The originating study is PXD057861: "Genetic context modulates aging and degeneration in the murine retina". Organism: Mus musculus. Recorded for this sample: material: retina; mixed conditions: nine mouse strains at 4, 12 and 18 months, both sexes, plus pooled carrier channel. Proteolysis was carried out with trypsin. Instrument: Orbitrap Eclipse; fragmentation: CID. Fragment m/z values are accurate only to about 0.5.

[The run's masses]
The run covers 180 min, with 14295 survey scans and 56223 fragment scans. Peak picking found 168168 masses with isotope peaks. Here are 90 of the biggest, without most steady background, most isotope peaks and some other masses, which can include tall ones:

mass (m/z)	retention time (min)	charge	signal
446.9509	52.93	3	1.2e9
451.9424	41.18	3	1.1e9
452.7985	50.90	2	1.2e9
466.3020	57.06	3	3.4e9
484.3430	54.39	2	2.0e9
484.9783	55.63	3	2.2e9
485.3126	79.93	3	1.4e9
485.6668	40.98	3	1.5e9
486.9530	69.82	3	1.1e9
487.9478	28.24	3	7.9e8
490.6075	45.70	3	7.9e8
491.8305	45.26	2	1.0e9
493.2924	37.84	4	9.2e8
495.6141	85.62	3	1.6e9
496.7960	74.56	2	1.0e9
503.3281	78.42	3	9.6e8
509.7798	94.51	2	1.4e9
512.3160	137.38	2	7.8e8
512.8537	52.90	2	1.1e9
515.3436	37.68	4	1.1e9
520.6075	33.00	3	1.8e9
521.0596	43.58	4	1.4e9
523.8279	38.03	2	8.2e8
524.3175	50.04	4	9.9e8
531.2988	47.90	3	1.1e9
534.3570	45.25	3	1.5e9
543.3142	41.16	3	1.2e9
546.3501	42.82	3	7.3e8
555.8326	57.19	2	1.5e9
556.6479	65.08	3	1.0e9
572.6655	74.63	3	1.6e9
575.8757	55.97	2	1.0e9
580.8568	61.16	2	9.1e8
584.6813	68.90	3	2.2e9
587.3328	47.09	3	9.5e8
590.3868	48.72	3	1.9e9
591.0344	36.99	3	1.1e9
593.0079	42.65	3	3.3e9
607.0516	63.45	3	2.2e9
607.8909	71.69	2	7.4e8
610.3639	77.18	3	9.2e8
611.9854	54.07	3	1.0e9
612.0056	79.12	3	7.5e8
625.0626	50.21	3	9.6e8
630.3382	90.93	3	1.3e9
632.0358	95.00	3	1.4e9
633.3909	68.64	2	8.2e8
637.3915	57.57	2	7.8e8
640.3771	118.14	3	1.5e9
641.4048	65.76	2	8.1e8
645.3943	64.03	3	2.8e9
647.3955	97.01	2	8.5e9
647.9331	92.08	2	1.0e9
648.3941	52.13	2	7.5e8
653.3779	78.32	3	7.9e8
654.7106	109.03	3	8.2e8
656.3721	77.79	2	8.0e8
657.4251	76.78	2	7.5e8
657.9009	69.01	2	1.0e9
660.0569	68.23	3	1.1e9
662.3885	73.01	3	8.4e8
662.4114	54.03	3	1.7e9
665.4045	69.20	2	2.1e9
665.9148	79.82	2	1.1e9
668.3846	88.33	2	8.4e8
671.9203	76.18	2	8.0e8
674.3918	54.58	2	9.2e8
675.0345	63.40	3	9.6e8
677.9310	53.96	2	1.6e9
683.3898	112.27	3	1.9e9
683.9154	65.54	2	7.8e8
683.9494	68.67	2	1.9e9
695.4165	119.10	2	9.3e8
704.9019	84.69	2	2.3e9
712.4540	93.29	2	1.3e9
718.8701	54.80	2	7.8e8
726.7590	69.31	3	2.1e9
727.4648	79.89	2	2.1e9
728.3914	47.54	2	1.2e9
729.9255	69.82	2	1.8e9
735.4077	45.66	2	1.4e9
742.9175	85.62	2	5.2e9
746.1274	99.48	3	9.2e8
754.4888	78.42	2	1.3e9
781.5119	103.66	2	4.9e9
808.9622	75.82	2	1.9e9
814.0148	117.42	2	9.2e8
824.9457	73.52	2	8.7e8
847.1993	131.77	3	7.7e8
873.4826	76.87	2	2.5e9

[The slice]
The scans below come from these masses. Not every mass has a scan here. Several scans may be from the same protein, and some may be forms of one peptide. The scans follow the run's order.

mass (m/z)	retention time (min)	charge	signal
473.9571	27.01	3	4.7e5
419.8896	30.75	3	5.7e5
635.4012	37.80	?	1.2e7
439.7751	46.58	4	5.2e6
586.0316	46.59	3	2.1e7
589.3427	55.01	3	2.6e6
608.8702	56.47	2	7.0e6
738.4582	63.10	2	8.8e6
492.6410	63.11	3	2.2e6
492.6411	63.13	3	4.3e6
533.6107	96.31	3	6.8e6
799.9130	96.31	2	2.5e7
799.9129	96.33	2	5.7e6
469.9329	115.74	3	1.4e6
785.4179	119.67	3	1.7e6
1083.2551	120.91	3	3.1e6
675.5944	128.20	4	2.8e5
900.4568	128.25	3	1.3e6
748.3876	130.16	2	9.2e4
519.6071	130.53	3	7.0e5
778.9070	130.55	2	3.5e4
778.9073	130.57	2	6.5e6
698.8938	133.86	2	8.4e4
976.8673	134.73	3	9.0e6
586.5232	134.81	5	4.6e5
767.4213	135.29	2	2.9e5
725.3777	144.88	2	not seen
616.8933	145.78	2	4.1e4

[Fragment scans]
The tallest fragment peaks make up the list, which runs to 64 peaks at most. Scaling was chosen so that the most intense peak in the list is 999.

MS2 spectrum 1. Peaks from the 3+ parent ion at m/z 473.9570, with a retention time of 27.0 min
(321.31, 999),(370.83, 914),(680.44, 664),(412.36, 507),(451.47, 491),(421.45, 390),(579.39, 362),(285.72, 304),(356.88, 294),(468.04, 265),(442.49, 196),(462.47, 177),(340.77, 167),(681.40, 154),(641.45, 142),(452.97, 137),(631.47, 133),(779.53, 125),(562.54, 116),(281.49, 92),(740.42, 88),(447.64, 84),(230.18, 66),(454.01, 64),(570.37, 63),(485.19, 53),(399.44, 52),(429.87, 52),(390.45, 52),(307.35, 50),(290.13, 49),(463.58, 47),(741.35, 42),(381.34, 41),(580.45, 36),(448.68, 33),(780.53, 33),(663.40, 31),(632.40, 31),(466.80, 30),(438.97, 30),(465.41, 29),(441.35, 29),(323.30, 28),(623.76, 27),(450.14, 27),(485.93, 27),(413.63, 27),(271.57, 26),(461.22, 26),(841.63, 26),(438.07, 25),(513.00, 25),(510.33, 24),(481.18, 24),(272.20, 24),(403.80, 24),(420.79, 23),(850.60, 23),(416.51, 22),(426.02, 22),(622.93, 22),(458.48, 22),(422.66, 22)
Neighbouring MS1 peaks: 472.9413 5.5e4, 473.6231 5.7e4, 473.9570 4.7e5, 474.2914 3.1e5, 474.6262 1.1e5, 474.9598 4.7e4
Explained peaks:
m/z 451.47: y1 +K[TMTpro]
m/z 579.39: y2 +Q
m/z 680.44: y3 +T
m/z 340.77: y3++
m/z 779.53: y4 +V
m/z 390.45: y4++
m/z 850.60: y5 +A
m/z 570.37: b2 +[TMTpro]-HQ
m/z 285.72: b2++
m/z 641.45: b3 +A
m/z 321.31: b3++
m/z 740.42: b4 +V
m/z 370.83: b4++
m/z 841.63: b5 +T
m/z 421.45: b5++
m/z 663.40: y3-NH3
m/z 412.36: b5-H2O++
m/z 468.04: prec-H2O+++
m/z 580.45: y2 iso1
m/z 681.40: y3 iso1
m/z 741.35: b4 iso1
m/z 780.53: y4 iso1
Plausible peptides:
  [TMTpro]-HQAVTQK[TMTpro] - 0.99
Source protein: Transcription elongation factor SPT5 (Supt5h, O55201)

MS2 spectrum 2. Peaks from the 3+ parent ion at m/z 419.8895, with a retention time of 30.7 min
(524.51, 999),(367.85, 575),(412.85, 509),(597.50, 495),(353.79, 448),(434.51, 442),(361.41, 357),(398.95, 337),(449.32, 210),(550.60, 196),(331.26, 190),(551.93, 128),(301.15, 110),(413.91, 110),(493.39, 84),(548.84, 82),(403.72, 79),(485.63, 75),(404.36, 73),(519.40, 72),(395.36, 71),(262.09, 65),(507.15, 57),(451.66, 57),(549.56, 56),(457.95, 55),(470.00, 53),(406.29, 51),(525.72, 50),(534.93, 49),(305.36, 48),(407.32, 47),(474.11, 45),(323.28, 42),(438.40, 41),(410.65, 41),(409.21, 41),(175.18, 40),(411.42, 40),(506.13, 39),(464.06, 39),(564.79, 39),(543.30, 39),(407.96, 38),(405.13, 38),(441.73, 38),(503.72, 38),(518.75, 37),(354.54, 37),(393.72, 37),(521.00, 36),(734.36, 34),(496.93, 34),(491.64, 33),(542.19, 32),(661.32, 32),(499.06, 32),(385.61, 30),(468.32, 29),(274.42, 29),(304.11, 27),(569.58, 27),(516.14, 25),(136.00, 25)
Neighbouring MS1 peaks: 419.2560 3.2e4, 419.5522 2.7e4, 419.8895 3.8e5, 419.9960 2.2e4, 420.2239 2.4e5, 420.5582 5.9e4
Explained peaks:
m/z 175.18: y1 +R
m/z 361.41: y3 +VS
m/z 524.51: y4 +Y
m/z 331.26: y5++ +H
m/z 412.85: y6++ +Y
m/z 434.51: b1 +[TMTpro]-E
m/z 597.50: b2 +Y
m/z 367.85: b3++ +H
m/z 449.32: b4++ +Y
Plausible peptides:
  [TMTpro]-EYHYVSR - 0.99
Source protein: MAGUK p55 subfamily member 4 (Mpp4, Q6P7F1)

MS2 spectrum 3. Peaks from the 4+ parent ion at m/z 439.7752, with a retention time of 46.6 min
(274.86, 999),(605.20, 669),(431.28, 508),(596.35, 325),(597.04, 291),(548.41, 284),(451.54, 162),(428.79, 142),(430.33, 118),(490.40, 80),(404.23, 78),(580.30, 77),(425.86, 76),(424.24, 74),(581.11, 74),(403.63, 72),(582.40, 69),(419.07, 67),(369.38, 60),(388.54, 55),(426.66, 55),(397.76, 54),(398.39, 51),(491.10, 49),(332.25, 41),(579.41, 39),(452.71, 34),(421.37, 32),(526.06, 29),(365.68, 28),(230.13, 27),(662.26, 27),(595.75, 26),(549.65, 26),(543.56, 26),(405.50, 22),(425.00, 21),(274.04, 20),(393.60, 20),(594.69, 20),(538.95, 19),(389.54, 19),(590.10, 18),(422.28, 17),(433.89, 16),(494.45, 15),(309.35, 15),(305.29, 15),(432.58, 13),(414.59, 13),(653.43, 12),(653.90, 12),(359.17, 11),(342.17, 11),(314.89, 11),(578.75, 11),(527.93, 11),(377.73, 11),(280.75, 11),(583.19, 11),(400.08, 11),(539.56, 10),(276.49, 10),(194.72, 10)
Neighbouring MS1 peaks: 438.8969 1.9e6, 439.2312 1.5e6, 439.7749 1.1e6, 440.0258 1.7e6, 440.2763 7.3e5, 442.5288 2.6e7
Explained peaks:
m/z 451.54: y1 +K[TMTpro]
m/z 274.86: y2++ or b2++
m/z 548.41: y2 or b2
m/z 605.20: y5++ or b5++
m/z 452.71: y1 iso1
Plausible peptides:
  [TMTpro]-ENK[TMTpro]DLPK[TMTpro] - 0.85
Source protein: Teashirt homolog 1 (Tshz1, Q5DTH5)

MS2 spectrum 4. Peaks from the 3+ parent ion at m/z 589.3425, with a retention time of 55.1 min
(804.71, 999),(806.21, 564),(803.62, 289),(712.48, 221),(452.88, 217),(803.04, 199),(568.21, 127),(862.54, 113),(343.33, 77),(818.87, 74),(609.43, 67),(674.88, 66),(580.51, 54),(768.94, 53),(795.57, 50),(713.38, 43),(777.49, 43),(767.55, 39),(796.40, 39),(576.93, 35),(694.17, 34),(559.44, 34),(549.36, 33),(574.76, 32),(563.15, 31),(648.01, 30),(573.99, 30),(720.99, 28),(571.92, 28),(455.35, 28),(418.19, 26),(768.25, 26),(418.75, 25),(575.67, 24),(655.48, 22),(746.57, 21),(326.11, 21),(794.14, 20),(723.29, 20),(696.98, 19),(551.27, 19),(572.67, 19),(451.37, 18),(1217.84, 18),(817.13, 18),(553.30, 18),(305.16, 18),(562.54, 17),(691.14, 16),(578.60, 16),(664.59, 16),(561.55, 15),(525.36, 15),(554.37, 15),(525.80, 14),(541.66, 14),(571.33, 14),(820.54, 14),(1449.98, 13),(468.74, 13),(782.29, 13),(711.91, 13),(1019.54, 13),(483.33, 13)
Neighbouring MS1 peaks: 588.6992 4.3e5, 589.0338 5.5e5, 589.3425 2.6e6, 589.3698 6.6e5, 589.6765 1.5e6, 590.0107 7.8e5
Explained peaks:
m/z 343.33: y3 +PAR
m/z 452.88: y5++ +K[TMTpro]E
m/z 609.43: y8++ +PTD
m/z 674.88: y9++ +M
m/z 418.19: b1 +[TMTpro]-I
m/z 549.36: b2 +M
m/z 862.54: b5 +PTD
m/z 648.01: b6++ +K[TMTpro]
m/z 712.48: b7++ +E
m/z 455.35: y4-NH3
Plausible peptides:
  [TMTpro]-IMPTDK[TMTpro]EPAR - 0.99
Source protein: Sodium-coupled neutral amino acid transporter 3 (Slc38a3, Q9DCP2)

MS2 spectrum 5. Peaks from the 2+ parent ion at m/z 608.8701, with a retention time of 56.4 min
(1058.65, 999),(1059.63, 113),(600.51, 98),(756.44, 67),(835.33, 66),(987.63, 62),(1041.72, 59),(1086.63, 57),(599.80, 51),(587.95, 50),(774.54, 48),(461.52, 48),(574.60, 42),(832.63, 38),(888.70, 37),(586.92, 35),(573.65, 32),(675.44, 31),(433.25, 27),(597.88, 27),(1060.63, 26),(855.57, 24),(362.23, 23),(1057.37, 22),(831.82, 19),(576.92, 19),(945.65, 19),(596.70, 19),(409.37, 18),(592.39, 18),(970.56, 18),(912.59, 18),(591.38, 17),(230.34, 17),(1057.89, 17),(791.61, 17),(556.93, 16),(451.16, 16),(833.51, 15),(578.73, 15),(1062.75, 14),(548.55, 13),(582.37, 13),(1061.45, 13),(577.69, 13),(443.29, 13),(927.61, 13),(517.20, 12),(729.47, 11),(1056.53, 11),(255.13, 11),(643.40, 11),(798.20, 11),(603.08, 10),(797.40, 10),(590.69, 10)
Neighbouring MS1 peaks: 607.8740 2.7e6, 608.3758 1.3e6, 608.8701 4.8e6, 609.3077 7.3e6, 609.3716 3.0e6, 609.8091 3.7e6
Explained peaks:
m/z 756.44: y7
m/z 855.57: y8 +V
m/z 362.23: b1 +[TMTpro]-G
m/z 461.52: b2 +V
m/z 574.60: b3 +L
m/z 675.44: b4 +T
m/z 774.54: b5 +V
m/z 888.70: b6 +N
m/z 433.25: a2
Plausible peptides:
  [TMTpro]-GVLTVNGPR - 0.99
Source protein: Alpha-crystallin B chain (Cryab, P23927)

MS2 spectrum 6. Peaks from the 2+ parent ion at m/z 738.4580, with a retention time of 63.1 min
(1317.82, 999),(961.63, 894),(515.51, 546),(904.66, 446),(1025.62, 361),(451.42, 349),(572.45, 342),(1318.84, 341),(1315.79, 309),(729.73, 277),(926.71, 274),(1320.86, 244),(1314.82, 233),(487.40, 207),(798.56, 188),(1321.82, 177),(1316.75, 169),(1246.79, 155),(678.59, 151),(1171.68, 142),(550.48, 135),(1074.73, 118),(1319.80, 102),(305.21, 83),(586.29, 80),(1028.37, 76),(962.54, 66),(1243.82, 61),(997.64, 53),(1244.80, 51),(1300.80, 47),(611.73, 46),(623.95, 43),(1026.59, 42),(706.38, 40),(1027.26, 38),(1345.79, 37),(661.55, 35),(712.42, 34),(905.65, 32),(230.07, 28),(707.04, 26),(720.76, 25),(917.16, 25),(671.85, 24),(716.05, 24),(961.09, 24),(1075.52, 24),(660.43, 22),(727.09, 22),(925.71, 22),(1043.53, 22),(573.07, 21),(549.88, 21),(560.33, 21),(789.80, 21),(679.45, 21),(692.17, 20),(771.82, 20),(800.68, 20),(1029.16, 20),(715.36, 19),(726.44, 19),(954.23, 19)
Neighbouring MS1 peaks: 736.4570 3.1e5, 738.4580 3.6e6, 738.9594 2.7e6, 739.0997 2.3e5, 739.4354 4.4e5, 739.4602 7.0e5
Explained peaks:
m/z 451.42: y1 +K[TMTpro]
m/z 550.48: y2 +V
m/z 678.59: y3 +Q
m/z 904.66: y5 +PE
m/z 961.63: y6 +G
m/z 1074.73: y7 +I
m/z 515.51: b2 +[TMTpro]-PI
m/z 572.45: b3 +G
m/z 798.56: b5 +PE
m/z 926.71: b6 +Q
m/z 1025.62: b7 +V
m/z 660.43: y3-H2O
m/z 661.55: y3-NH3
m/z 487.40: a2
m/z 997.64: a7
m/z 729.73: prec-H2O++
m/z 679.45: y3 iso1
m/z 905.65: y5 iso1
m/z 962.54: y6 iso1
m/z 1026.59: b7 iso1
Plausible peptides:
  [TMTpro]-PIGPEQVK[TMTpro] - 0.99
Source protein: Monocarboxylate transporter 1 (Slc16a1, P53986)

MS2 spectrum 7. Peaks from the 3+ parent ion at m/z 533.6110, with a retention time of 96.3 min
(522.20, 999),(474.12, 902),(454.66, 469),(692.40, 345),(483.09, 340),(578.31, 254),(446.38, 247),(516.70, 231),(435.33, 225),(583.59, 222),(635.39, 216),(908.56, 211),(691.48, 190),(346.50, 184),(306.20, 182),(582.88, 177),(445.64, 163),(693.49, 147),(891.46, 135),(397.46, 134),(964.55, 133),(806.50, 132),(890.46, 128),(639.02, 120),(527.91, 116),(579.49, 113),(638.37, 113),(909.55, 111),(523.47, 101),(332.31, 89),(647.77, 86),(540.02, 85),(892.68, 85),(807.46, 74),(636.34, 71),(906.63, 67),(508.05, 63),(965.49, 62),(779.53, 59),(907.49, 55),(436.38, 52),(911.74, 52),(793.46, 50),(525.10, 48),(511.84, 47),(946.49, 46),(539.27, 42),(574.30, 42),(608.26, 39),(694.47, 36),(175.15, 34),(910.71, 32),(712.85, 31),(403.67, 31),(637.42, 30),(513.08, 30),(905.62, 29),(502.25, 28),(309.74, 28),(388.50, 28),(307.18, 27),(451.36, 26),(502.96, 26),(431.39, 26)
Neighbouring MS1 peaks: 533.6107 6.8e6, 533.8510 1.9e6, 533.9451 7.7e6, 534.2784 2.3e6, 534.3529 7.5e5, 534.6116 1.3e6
Explained peaks:
m/z 175.15: y1 +R
m/z 306.20: y2 +M
m/z 435.33: y3 +E
m/z 522.20: y4 +S
m/z 635.39: y5 +L
m/z 692.40: y6 +G
m/z 793.46: y7 +T
m/z 397.46: y7++
m/z 908.56: y8 +D
m/z 578.31: b2 +[TMTpro]-SW
m/z 691.48: b3 +I
m/z 806.50: b4 +D
m/z 964.55: b6 +TG
m/z 483.09: b6++
m/z 582.88: b8++ +LS
m/z 647.77: b9++ +E
m/z 890.46: y8-H2O
m/z 891.46: y8-NH3
m/z 474.12: b6-H2O++
m/z 638.37: b9-H2O++
m/z 346.50: b3++ or y6++
m/z 454.66: y8++ or b5++
m/z 527.91: prec-H2O+++
m/z 436.38: y3 iso1
m/z 579.49: b2 iso1
m/z 636.34: y5 iso1
m/z 693.49: y6 iso1
m/z 807.46: b4 iso1
m/z 909.55: y8 iso1
m/z 965.49: b6 iso1
Plausible peptides:
  [TMTpro]-SWIDTGLSEMR - 0.99
Source protein: Alpha-crystallin B chain (Cryab, P23927)

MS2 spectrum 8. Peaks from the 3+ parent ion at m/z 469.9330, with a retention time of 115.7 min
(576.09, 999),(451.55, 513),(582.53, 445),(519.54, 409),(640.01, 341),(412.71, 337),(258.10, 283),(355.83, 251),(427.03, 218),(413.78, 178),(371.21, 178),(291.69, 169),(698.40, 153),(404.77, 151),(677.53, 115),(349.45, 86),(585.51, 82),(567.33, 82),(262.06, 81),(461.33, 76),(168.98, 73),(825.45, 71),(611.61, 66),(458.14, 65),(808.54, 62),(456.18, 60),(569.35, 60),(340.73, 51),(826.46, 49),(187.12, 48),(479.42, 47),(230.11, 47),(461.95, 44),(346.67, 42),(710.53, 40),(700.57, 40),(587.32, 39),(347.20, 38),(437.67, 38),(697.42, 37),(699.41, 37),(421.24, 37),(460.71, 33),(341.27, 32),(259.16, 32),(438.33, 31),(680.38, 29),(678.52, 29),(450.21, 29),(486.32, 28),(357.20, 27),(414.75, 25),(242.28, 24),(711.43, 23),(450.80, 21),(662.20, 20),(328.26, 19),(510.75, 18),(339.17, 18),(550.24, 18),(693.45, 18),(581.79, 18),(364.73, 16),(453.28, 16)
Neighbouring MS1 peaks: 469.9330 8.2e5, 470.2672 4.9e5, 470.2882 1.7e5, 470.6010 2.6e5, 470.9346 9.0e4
Explained peaks:
m/z 451.55: y1 +K[TMTpro]
m/z 582.53: y2 +M
m/z 291.69: y2++
m/z 710.53: y3 +Q
m/z 355.83: y3++
m/z 412.71: y4++ +L
m/z 461.95: y5++ +V
m/z 519.54: y6++ +D
m/z 576.09: y7++ +L
m/z 611.61: y8++ +A
m/z 640.01: y9++ +G
m/z 187.12: b2 +[Acetyl]-SG
m/z 258.10: b3 +A
m/z 371.21: b4 +L
m/z 486.32: b5 +D
m/z 585.51: b6 +V
m/z 698.40: b7 +L
m/z 404.77: b8-H2O++
m/z 230.11: a3
m/z 699.41: b7 iso1
m/z 711.43: y3 iso1
Plausible peptides:
  [Acetyl]-SGALDVLQMK[TMTpro] - 0.99
Source protein: Small ribosomal subunit protein uS2 (Rpsa, P14206)

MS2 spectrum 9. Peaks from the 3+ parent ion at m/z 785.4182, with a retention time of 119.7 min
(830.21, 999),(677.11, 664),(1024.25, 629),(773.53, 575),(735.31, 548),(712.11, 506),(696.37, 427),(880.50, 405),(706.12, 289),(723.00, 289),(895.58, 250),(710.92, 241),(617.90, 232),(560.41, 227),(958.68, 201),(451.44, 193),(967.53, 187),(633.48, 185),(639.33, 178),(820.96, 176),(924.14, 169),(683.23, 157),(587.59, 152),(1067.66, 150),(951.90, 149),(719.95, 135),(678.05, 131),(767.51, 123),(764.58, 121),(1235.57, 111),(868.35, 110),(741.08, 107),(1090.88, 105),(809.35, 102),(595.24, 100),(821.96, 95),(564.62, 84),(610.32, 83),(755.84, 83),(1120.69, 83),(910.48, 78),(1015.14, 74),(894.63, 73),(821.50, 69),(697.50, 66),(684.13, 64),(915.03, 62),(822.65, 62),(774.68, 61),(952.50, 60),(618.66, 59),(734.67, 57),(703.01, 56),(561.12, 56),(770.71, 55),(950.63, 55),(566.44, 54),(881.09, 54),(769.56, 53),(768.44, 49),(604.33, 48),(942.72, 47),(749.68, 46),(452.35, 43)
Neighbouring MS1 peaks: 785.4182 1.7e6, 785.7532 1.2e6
Explained peaks:
m/z 595.24: y6
m/z 696.37: y7 +T
m/z 809.35: y8 +I
m/z 910.48: y9 +T
m/z 1120.69: y11 +PL
m/z 1235.57: y12 +D
m/z 560.41: b7++
m/z 617.90: b8++ +D
m/z 723.00: b10++ +PL
m/z 773.53: b11++ +T
m/z 830.21: b12++ +I
m/z 880.50: b13++ +T
m/z 924.14: b14++ +S
m/z 967.53: b15++ +S
m/z 1024.25: b16++ +L
m/z 1067.66: b17++ +S
m/z 764.58: b11-H2O++
m/z 820.96: b12-H2O++
m/z 915.03: b14-H2O++
m/z 958.68: b15-H2O++
m/z 1015.14: b16-H2O++
m/z 697.50: y7 iso1
Plausible peptides:
  [TMTpro]-YRIPADVDPLTITSSLSSD - 0.99
Source protein: Alpha-crystallin B chain (Cryab, P23927)

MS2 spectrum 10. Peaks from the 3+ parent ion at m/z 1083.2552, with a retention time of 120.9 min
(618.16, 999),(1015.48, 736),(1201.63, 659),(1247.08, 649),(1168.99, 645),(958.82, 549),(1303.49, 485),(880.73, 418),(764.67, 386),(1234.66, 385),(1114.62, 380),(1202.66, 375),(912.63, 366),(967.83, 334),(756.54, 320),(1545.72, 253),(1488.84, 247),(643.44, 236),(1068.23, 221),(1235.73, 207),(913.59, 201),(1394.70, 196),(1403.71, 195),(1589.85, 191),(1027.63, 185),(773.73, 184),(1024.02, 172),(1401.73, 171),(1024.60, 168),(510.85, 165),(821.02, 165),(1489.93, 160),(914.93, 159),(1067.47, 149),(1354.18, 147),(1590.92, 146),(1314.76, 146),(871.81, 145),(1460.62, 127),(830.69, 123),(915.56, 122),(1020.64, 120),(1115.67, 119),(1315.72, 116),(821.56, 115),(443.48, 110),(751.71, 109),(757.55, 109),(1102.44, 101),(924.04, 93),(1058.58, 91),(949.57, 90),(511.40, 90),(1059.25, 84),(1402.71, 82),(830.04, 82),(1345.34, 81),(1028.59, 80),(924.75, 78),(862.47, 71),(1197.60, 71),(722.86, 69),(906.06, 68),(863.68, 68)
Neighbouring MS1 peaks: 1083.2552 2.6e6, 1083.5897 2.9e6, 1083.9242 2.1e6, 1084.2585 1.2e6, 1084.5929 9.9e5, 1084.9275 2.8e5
Against scan 9, this peptide measures about 893.51 Da heavier. Recurring here: scan 9's b8++, b10++, b11++, b12++, b13++, b14++, b15++ and b16++. Shifted by that mass: that scan's y6 to 1488.84 (y15 here), y7 to 1589.85 (y16 here).
Explained peaks:
m/z 643.44: y6
m/z 756.54: y7 +L
m/z 912.63: y9 +GV
m/z 1027.63: y10 +D
m/z 1114.62: y11 +S
m/z 1201.63: y12 +S
m/z 1314.76: y13 +L
m/z 1401.73: y14 +S
m/z 1488.84: y15 +S
m/z 1589.85: y16 +T
m/z 1020.64: b6
m/z 510.85: b6++
m/z 1234.66: b8 +VD
m/z 618.16: b8++
m/z 722.86: b10++ +PL
m/z 773.73: b11++ +T
m/z 830.04: b12++ +I
m/z 880.73: b13++ +T
m/z 924.04: b14++ +S
m/z 967.83: b15++ +S
m/z 1024.02: b16++ +L
m/z 1168.99: b19++ +SSD
m/z 1197.60: b20++ +G
m/z 1247.08: b21++ +V
m/z 1303.49: b22++ +L
m/z 1354.18: b23++ +T
m/z 1403.71: b24++ +V
m/z 1460.62: b25++ +N
m/z 958.82: y19++ or b15-H2O++
m/z 757.55: y7 iso1
m/z 913.59: y9 iso1
m/z 1028.59: y10 iso1
m/z 1115.67: y11 iso1
m/z 1202.66: y12 iso1
m/z 1235.73: b8 iso1
m/z 1315.72: y13 iso1
m/z 1402.71: y14 iso1
m/z 1489.93: y15 iso1
m/z 1590.92: y16 iso1
Plausible peptides:
  [TMTpro]-YRIPADVDPLTITSSLSSDGVLTVNGPR - 0.99
Source protein: Alpha-crystallin B chain (Cryab, P23927)

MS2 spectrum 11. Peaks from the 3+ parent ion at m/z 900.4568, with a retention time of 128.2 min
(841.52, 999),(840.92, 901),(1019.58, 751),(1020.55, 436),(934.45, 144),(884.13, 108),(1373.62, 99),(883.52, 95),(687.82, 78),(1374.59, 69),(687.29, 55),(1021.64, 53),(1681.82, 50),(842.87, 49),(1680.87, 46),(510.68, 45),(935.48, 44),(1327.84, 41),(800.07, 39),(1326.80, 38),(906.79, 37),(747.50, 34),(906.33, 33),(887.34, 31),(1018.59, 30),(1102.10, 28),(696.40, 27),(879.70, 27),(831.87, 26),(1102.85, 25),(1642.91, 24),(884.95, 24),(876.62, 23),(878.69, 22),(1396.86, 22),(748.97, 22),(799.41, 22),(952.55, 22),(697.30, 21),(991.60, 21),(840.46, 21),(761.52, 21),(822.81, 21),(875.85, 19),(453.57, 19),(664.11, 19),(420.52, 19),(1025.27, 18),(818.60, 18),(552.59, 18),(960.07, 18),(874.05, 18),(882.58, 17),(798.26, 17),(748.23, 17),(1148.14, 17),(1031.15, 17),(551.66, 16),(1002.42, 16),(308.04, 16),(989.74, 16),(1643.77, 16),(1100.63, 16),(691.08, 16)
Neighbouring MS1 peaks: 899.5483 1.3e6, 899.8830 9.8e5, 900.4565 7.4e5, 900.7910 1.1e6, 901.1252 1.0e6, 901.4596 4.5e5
Explained peaks:
m/z 934.45: y8
m/z 1373.62: y12
m/z 687.29: y12++
m/z 1680.87: y15 +PPL
m/z 840.92: y15++
m/z 696.40: b3 +[TMTpro]-DFE
m/z 1019.58: b6 +PLL
m/z 1326.80: b9 +PPL
m/z 883.52: b13++
m/z 991.60: a6
m/z 935.48: y8 iso1
m/z 1020.55: b6 iso1
m/z 1374.59: y12 iso1
m/z 1681.82: y15 iso1
Plausible peptides:
  [TMTpro]-DFEPLLPPLPDNIPDSEEAMR - 0.90
Source protein: MAGUK p55 subfamily member 4 (Mpp4, Q6P7F1)

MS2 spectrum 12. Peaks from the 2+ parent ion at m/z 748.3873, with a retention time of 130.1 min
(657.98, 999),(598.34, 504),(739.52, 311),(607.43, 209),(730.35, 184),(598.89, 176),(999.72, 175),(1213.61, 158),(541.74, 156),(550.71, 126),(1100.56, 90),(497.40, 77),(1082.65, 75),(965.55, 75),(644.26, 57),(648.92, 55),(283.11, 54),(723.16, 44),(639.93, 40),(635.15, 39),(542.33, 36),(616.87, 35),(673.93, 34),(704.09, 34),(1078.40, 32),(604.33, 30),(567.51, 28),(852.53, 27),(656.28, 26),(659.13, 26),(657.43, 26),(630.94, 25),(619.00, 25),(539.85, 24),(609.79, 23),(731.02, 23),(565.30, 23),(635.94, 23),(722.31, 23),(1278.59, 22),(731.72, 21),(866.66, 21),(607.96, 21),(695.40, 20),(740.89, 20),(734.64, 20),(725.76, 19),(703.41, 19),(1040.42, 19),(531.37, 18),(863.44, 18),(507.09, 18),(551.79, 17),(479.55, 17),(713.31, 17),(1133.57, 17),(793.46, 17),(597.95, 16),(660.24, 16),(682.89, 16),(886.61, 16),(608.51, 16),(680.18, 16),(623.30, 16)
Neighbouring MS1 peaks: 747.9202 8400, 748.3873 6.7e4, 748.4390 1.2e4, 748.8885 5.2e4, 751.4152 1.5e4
Explained peaks:
m/z 283.11: y2 +TY
m/z 497.40: y4 +TL
m/z 644.26: y5 +F
m/z 852.53: b5
m/z 999.72: b6 +F
m/z 1100.56: b7 +T
m/z 1213.61: b8 +L
m/z 1082.65: b7-H2O
m/z 739.52: prec-H2O++
Plausible peptides:
  [TMTpro]-MSSELFTLTY - 0.99
Source protein: Trafficking protein particle complex subunit 3 (Trappc3, O55013)

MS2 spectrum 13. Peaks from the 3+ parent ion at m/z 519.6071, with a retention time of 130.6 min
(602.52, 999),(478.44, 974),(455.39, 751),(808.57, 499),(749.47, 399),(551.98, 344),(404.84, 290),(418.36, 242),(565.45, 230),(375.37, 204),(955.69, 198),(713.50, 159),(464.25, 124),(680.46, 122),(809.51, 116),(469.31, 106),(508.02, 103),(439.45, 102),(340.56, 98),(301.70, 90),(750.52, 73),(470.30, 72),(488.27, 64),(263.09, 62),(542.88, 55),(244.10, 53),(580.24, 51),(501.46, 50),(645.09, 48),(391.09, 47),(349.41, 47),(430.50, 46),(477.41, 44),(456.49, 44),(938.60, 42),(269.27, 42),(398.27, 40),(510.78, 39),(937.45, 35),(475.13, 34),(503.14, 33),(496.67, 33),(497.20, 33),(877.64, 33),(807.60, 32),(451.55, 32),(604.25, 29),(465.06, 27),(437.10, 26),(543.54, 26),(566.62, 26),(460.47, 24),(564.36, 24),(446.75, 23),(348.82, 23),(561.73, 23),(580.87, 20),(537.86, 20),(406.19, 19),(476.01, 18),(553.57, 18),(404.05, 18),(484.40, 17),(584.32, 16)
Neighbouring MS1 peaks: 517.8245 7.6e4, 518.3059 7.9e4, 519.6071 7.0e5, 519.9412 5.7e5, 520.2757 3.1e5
Explained peaks:
m/z 269.27: y2 +HL
m/z 398.27: y3 +E
m/z 455.39: y4 +G
m/z 602.52: y5 +F
m/z 301.70: y5++
m/z 749.47: y6 +F
m/z 375.37: y6++
m/z 877.64: y7 +Q
m/z 439.45: y7++
m/z 418.36: b1 +[TMTpro]-L
m/z 565.45: b2 +F
m/z 680.46: b3 +D
m/z 808.57: b4 +Q
m/z 404.84: b4++
m/z 955.69: b5 +F
m/z 478.44: b5++
m/z 551.98: b6++ +F
m/z 713.50: b9++ +GEH
m/z 938.60: b5-NH3
m/z 469.31: b5-H2O++
m/z 456.49: y4 iso1
m/z 566.62: b2 iso1
m/z 750.52: y6 iso1
m/z 809.51: b4 iso1
Plausible peptides:
  [TMTpro]-LFDQFFGEHL - 0.99
Source protein: Alpha-crystallin B chain (Cryab, P23927)

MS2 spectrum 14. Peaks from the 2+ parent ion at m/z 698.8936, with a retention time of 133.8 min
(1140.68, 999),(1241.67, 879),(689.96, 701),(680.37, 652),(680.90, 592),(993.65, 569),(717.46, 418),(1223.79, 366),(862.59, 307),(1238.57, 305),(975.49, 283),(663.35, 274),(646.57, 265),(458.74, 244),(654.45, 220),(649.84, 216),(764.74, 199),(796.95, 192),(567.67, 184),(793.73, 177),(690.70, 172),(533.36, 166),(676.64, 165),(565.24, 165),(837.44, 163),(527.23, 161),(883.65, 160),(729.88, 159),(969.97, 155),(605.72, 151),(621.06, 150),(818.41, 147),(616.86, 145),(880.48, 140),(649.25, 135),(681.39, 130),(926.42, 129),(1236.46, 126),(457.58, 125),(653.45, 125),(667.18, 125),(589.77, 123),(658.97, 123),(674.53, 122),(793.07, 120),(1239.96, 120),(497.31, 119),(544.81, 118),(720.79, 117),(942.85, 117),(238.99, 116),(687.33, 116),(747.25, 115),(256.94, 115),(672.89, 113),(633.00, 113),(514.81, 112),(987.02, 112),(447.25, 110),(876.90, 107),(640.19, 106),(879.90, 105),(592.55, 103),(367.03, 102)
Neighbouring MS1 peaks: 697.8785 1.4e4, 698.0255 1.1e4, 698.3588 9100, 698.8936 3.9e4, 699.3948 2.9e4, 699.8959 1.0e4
Explained peaks:
m/z 717.46: y6
m/z 565.24: b2 +[TMTpro]-FL
m/z 680.37: b3 +D
m/z 880.48: b5 +LS
m/z 993.65: b6 +L
m/z 1140.68: b7 +F
m/z 1241.67: b8 +T
m/z 862.59: b5-H2O
m/z 1223.79: b8-H2O
m/z 689.96: prec-H2O++
Plausible peptides:
  [TMTpro]-FLDLSLFTH - 0.99
Source protein: Monocarboxylate transporter 1 (Slc16a1, P53986)

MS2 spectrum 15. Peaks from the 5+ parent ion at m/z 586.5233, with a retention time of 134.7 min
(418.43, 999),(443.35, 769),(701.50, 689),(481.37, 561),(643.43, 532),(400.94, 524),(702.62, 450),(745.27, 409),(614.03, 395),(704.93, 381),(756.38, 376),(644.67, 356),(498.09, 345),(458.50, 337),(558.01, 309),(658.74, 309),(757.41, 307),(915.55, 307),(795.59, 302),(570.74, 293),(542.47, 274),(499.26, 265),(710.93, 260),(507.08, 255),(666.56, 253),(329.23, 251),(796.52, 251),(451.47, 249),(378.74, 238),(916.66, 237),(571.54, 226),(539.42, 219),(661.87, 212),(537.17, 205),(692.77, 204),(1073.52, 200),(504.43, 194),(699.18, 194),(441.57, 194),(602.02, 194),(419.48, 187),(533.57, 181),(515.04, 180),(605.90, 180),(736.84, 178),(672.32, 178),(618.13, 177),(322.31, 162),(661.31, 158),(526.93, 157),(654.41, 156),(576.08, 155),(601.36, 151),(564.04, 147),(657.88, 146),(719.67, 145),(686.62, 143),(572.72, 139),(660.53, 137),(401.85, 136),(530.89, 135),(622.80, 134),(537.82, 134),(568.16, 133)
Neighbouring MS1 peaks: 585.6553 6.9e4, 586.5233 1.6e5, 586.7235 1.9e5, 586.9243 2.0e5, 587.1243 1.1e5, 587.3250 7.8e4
Relative to scan 10, the neutral mass is about 319.16 Da lighter. Recurring here: scan 10's y6 and y7. Shifted by that mass: scan 10's b8 to 915.55 (b6 here).
Explained peaks:
m/z 329.23: y3 +GPR
m/z 443.35: y4 +N
m/z 542.47: y5 +V
m/z 643.43: y6 +T
m/z 322.31: y6++
m/z 756.38: y7 +L
m/z 558.01: y11++
m/z 601.36: y12++ +S
m/z 657.88: y13++ +L
m/z 745.27: y15++ +SS
m/z 795.59: y16++ +T
m/z 418.43: b1 +[TMTpro]-I
m/z 915.55: b6
m/z 701.50: b4 or y14++
m/z 419.48: b1 iso1
Plausible peptides:
  [TMTpro]-IPADVDPLTITSSLSSDGVLTVNGPR - 0.99
Source protein: Alpha-crystallin B chain (Cryab, P23927)

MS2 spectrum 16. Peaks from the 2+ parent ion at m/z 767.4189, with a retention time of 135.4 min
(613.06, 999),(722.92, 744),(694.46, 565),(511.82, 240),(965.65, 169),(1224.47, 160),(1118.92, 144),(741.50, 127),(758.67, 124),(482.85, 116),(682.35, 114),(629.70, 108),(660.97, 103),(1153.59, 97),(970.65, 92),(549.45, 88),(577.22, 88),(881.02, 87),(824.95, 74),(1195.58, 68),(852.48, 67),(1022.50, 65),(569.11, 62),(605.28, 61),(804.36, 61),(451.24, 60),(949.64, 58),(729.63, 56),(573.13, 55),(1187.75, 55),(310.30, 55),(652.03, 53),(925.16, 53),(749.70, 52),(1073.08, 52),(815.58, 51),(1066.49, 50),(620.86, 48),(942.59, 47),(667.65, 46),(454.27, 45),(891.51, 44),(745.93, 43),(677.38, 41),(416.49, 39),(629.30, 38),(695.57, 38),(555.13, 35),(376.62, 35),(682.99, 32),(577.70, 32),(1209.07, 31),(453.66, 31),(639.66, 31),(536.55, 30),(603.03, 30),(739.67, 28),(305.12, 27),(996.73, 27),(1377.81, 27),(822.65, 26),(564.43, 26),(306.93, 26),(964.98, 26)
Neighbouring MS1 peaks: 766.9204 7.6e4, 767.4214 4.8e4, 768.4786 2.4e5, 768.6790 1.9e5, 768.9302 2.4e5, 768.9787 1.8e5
Explained peaks:
m/z 569.11: y6
m/z 682.35: y7 +I
m/z 1066.49: y11
m/z 555.13: b2 +[TMTpro]-YS
m/z 852.48: b5 +ALI
m/z 965.65: b6 +I
m/z 1022.50: b7 +G
m/z 1153.59: b8 +M
m/z 1224.47: b9 +A
m/z 758.67: prec-H2O++
Plausible peptides:
  [TMTpro]-YSALIIGMAYGA - 0.99
Source protein: ATP synthase F(0) complex subunit e, mitochondrial (Atp5me, Q06185)

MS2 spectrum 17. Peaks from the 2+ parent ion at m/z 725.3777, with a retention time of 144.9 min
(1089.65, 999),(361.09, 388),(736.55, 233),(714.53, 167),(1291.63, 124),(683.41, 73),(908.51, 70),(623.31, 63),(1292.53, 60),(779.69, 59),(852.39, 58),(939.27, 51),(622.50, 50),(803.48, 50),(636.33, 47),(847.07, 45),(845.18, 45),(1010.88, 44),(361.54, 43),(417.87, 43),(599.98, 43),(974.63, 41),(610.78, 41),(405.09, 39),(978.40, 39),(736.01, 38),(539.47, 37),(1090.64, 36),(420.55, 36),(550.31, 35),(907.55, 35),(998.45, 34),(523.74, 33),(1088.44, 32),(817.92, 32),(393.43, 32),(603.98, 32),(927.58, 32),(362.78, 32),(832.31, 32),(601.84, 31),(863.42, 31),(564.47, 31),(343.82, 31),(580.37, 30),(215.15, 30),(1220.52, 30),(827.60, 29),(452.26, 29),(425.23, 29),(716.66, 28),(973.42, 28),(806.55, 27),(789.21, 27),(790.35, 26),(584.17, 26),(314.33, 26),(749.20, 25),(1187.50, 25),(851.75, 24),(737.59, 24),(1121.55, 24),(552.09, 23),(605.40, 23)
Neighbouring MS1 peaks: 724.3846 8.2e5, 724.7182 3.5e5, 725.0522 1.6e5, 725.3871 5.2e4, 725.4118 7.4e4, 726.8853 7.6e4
Explained peaks:
m/z 361.09: y2 +WR
m/z 623.31: y4 +FD
m/z 736.55: y5 +I
m/z 998.45: y7 +FD
m/z 452.26: b1 +[TMTpro]-F
m/z 714.53: b3 +FD
m/z 827.60: b4 +I
m/z 974.63: b5 +F
m/z 1089.65: b6 +D
m/z 605.40: y4-H2O
m/z 737.59: y5 iso1
m/z 1090.64: b6 iso1
Plausible peptides:
  [TMTpro]-FFDIFDWR - 0.99
Source protein: Monocarboxylate transporter 1 (Slc16a1, P53986)

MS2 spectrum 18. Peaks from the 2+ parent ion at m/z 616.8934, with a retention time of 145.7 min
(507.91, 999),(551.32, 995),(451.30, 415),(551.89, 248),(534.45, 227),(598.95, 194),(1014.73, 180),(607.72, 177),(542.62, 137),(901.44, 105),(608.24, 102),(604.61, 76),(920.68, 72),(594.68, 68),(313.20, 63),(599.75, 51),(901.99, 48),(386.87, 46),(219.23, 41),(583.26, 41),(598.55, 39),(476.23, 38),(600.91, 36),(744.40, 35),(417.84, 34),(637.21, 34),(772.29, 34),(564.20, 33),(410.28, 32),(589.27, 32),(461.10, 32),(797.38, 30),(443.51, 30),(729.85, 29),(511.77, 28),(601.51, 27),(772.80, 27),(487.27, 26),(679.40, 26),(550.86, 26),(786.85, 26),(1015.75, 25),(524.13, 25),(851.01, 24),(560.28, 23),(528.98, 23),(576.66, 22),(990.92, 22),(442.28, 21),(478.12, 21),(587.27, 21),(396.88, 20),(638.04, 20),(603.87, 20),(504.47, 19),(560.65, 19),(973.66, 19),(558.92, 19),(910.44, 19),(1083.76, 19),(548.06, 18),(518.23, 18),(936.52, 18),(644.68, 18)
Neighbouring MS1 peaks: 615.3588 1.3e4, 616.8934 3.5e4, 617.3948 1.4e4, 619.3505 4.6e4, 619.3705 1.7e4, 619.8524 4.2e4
Explained peaks:
m/z 219.23: y2 +SL
m/z 589.27: y5 +QEL
m/z 901.44: b5
m/z 1014.73: b6 +L
m/z 1083.76: b7-H2O
m/z 607.72: prec-H2O++
m/z 1015.75: b6 iso1
Plausible peptides:
  [TMTpro]-LLLQELSL - 0.75
Source protein: MAGUK p55 subfamily member 4 (Mpp4, Q6P7F1), if the peptide is right

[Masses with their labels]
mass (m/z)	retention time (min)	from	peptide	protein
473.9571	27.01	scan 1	[TMTpro]-HQAVTQK[TMTpro]	Supt5h
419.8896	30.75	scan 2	[TMTpro]-EYHYVSR	Mpp4
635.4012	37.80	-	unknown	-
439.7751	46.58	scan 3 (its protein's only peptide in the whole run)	[TMTpro]-ENK[TMTpro]DLPK[TMTpro]	Tshz1 (rests on one peptide)
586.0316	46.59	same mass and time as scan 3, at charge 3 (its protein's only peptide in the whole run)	[TMTpro]-ENK[TMTpro]DLPK[TMTpro]	Tshz1 (rests on one peptide)
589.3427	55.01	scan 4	[TMTpro]-IMPTDK[TMTpro]EPAR	Slc38a3
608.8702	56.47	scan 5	[TMTpro]-GVLTVNGPR	Cryab
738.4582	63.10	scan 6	[TMTpro]-PIGPEQVK[TMTpro]	Slc16a1
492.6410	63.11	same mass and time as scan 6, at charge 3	[TMTpro]-PIGPEQVK[TMTpro]	Slc16a1
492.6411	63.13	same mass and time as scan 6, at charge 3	[TMTpro]-PIGPEQVK[TMTpro]	Slc16a1
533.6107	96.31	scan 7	[TMTpro]-SWIDTGLSEMR	Cryab
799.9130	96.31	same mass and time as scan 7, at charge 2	[TMTpro]-SWIDTGLSEMR	Cryab
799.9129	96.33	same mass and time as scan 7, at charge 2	[TMTpro]-SWIDTGLSEMR	Cryab
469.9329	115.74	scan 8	[Acetyl]-SGALDVLQMK[TMTpro]	Rpsa
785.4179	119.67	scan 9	[TMTpro]-YRIPADVDPLTITSSLSSD	Cryab
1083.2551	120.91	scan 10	[TMTpro]-YRIPADVDPLTITSSLSSDGVLTVNGPR	Cryab
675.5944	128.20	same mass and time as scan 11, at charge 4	[TMTpro]-DFEPLLPPLPDNIPDSEEAMR	Mpp4
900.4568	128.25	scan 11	[TMTpro]-DFEPLLPPLPDNIPDSEEAMR	Mpp4
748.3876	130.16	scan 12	[TMTpro]-MSSELFTLTY	Trappc3
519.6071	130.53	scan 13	[TMTpro]-LFDQFFGEHL	Cryab
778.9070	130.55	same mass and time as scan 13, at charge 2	[TMTpro]-LFDQFFGEHL	Cryab
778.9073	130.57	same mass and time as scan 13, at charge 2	[TMTpro]-LFDQFFGEHL	Cryab
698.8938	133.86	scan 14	[TMTpro]-FLDLSLFTH	Slc16a1
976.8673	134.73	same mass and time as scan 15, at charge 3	[TMTpro]-IPADVDPLTITSSLSSDGVLTVNGPR	Cryab
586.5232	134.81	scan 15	[TMTpro]-IPADVDPLTITSSLSSDGVLTVNGPR	Cryab
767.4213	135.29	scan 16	[TMTpro]-YSALIIGMAYGA	Atp5me
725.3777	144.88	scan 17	[TMTpro]-FFDIFDWR	Slc16a1
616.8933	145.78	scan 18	[TMTpro]-LLLQELSL (uncertain)	Mpp4, if the peptide is right

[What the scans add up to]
- Scans 2 and 11: 2 peptides of MAGUK p55 subfamily member 4 (Mpp4, Q6P7F1). These scans cover residues 132-152 and 474-480 of its 635 residues. Scan 18 may belong here too.
- Scans 5, 7, 9, 10, 13 and 15: 6 peptides of Alpha-crystallin B chain (Cryab, P23927). These scans cover residues 23-32, 59-69 and 122-149 of its 175 residues.
- Scans 6, 14 and 17: 3 peptides of Monocarboxylate transporter 1 (Slc16a1, P53986). These scans cover residues 168-175, 197-204 and 245-253 of its 493 residues.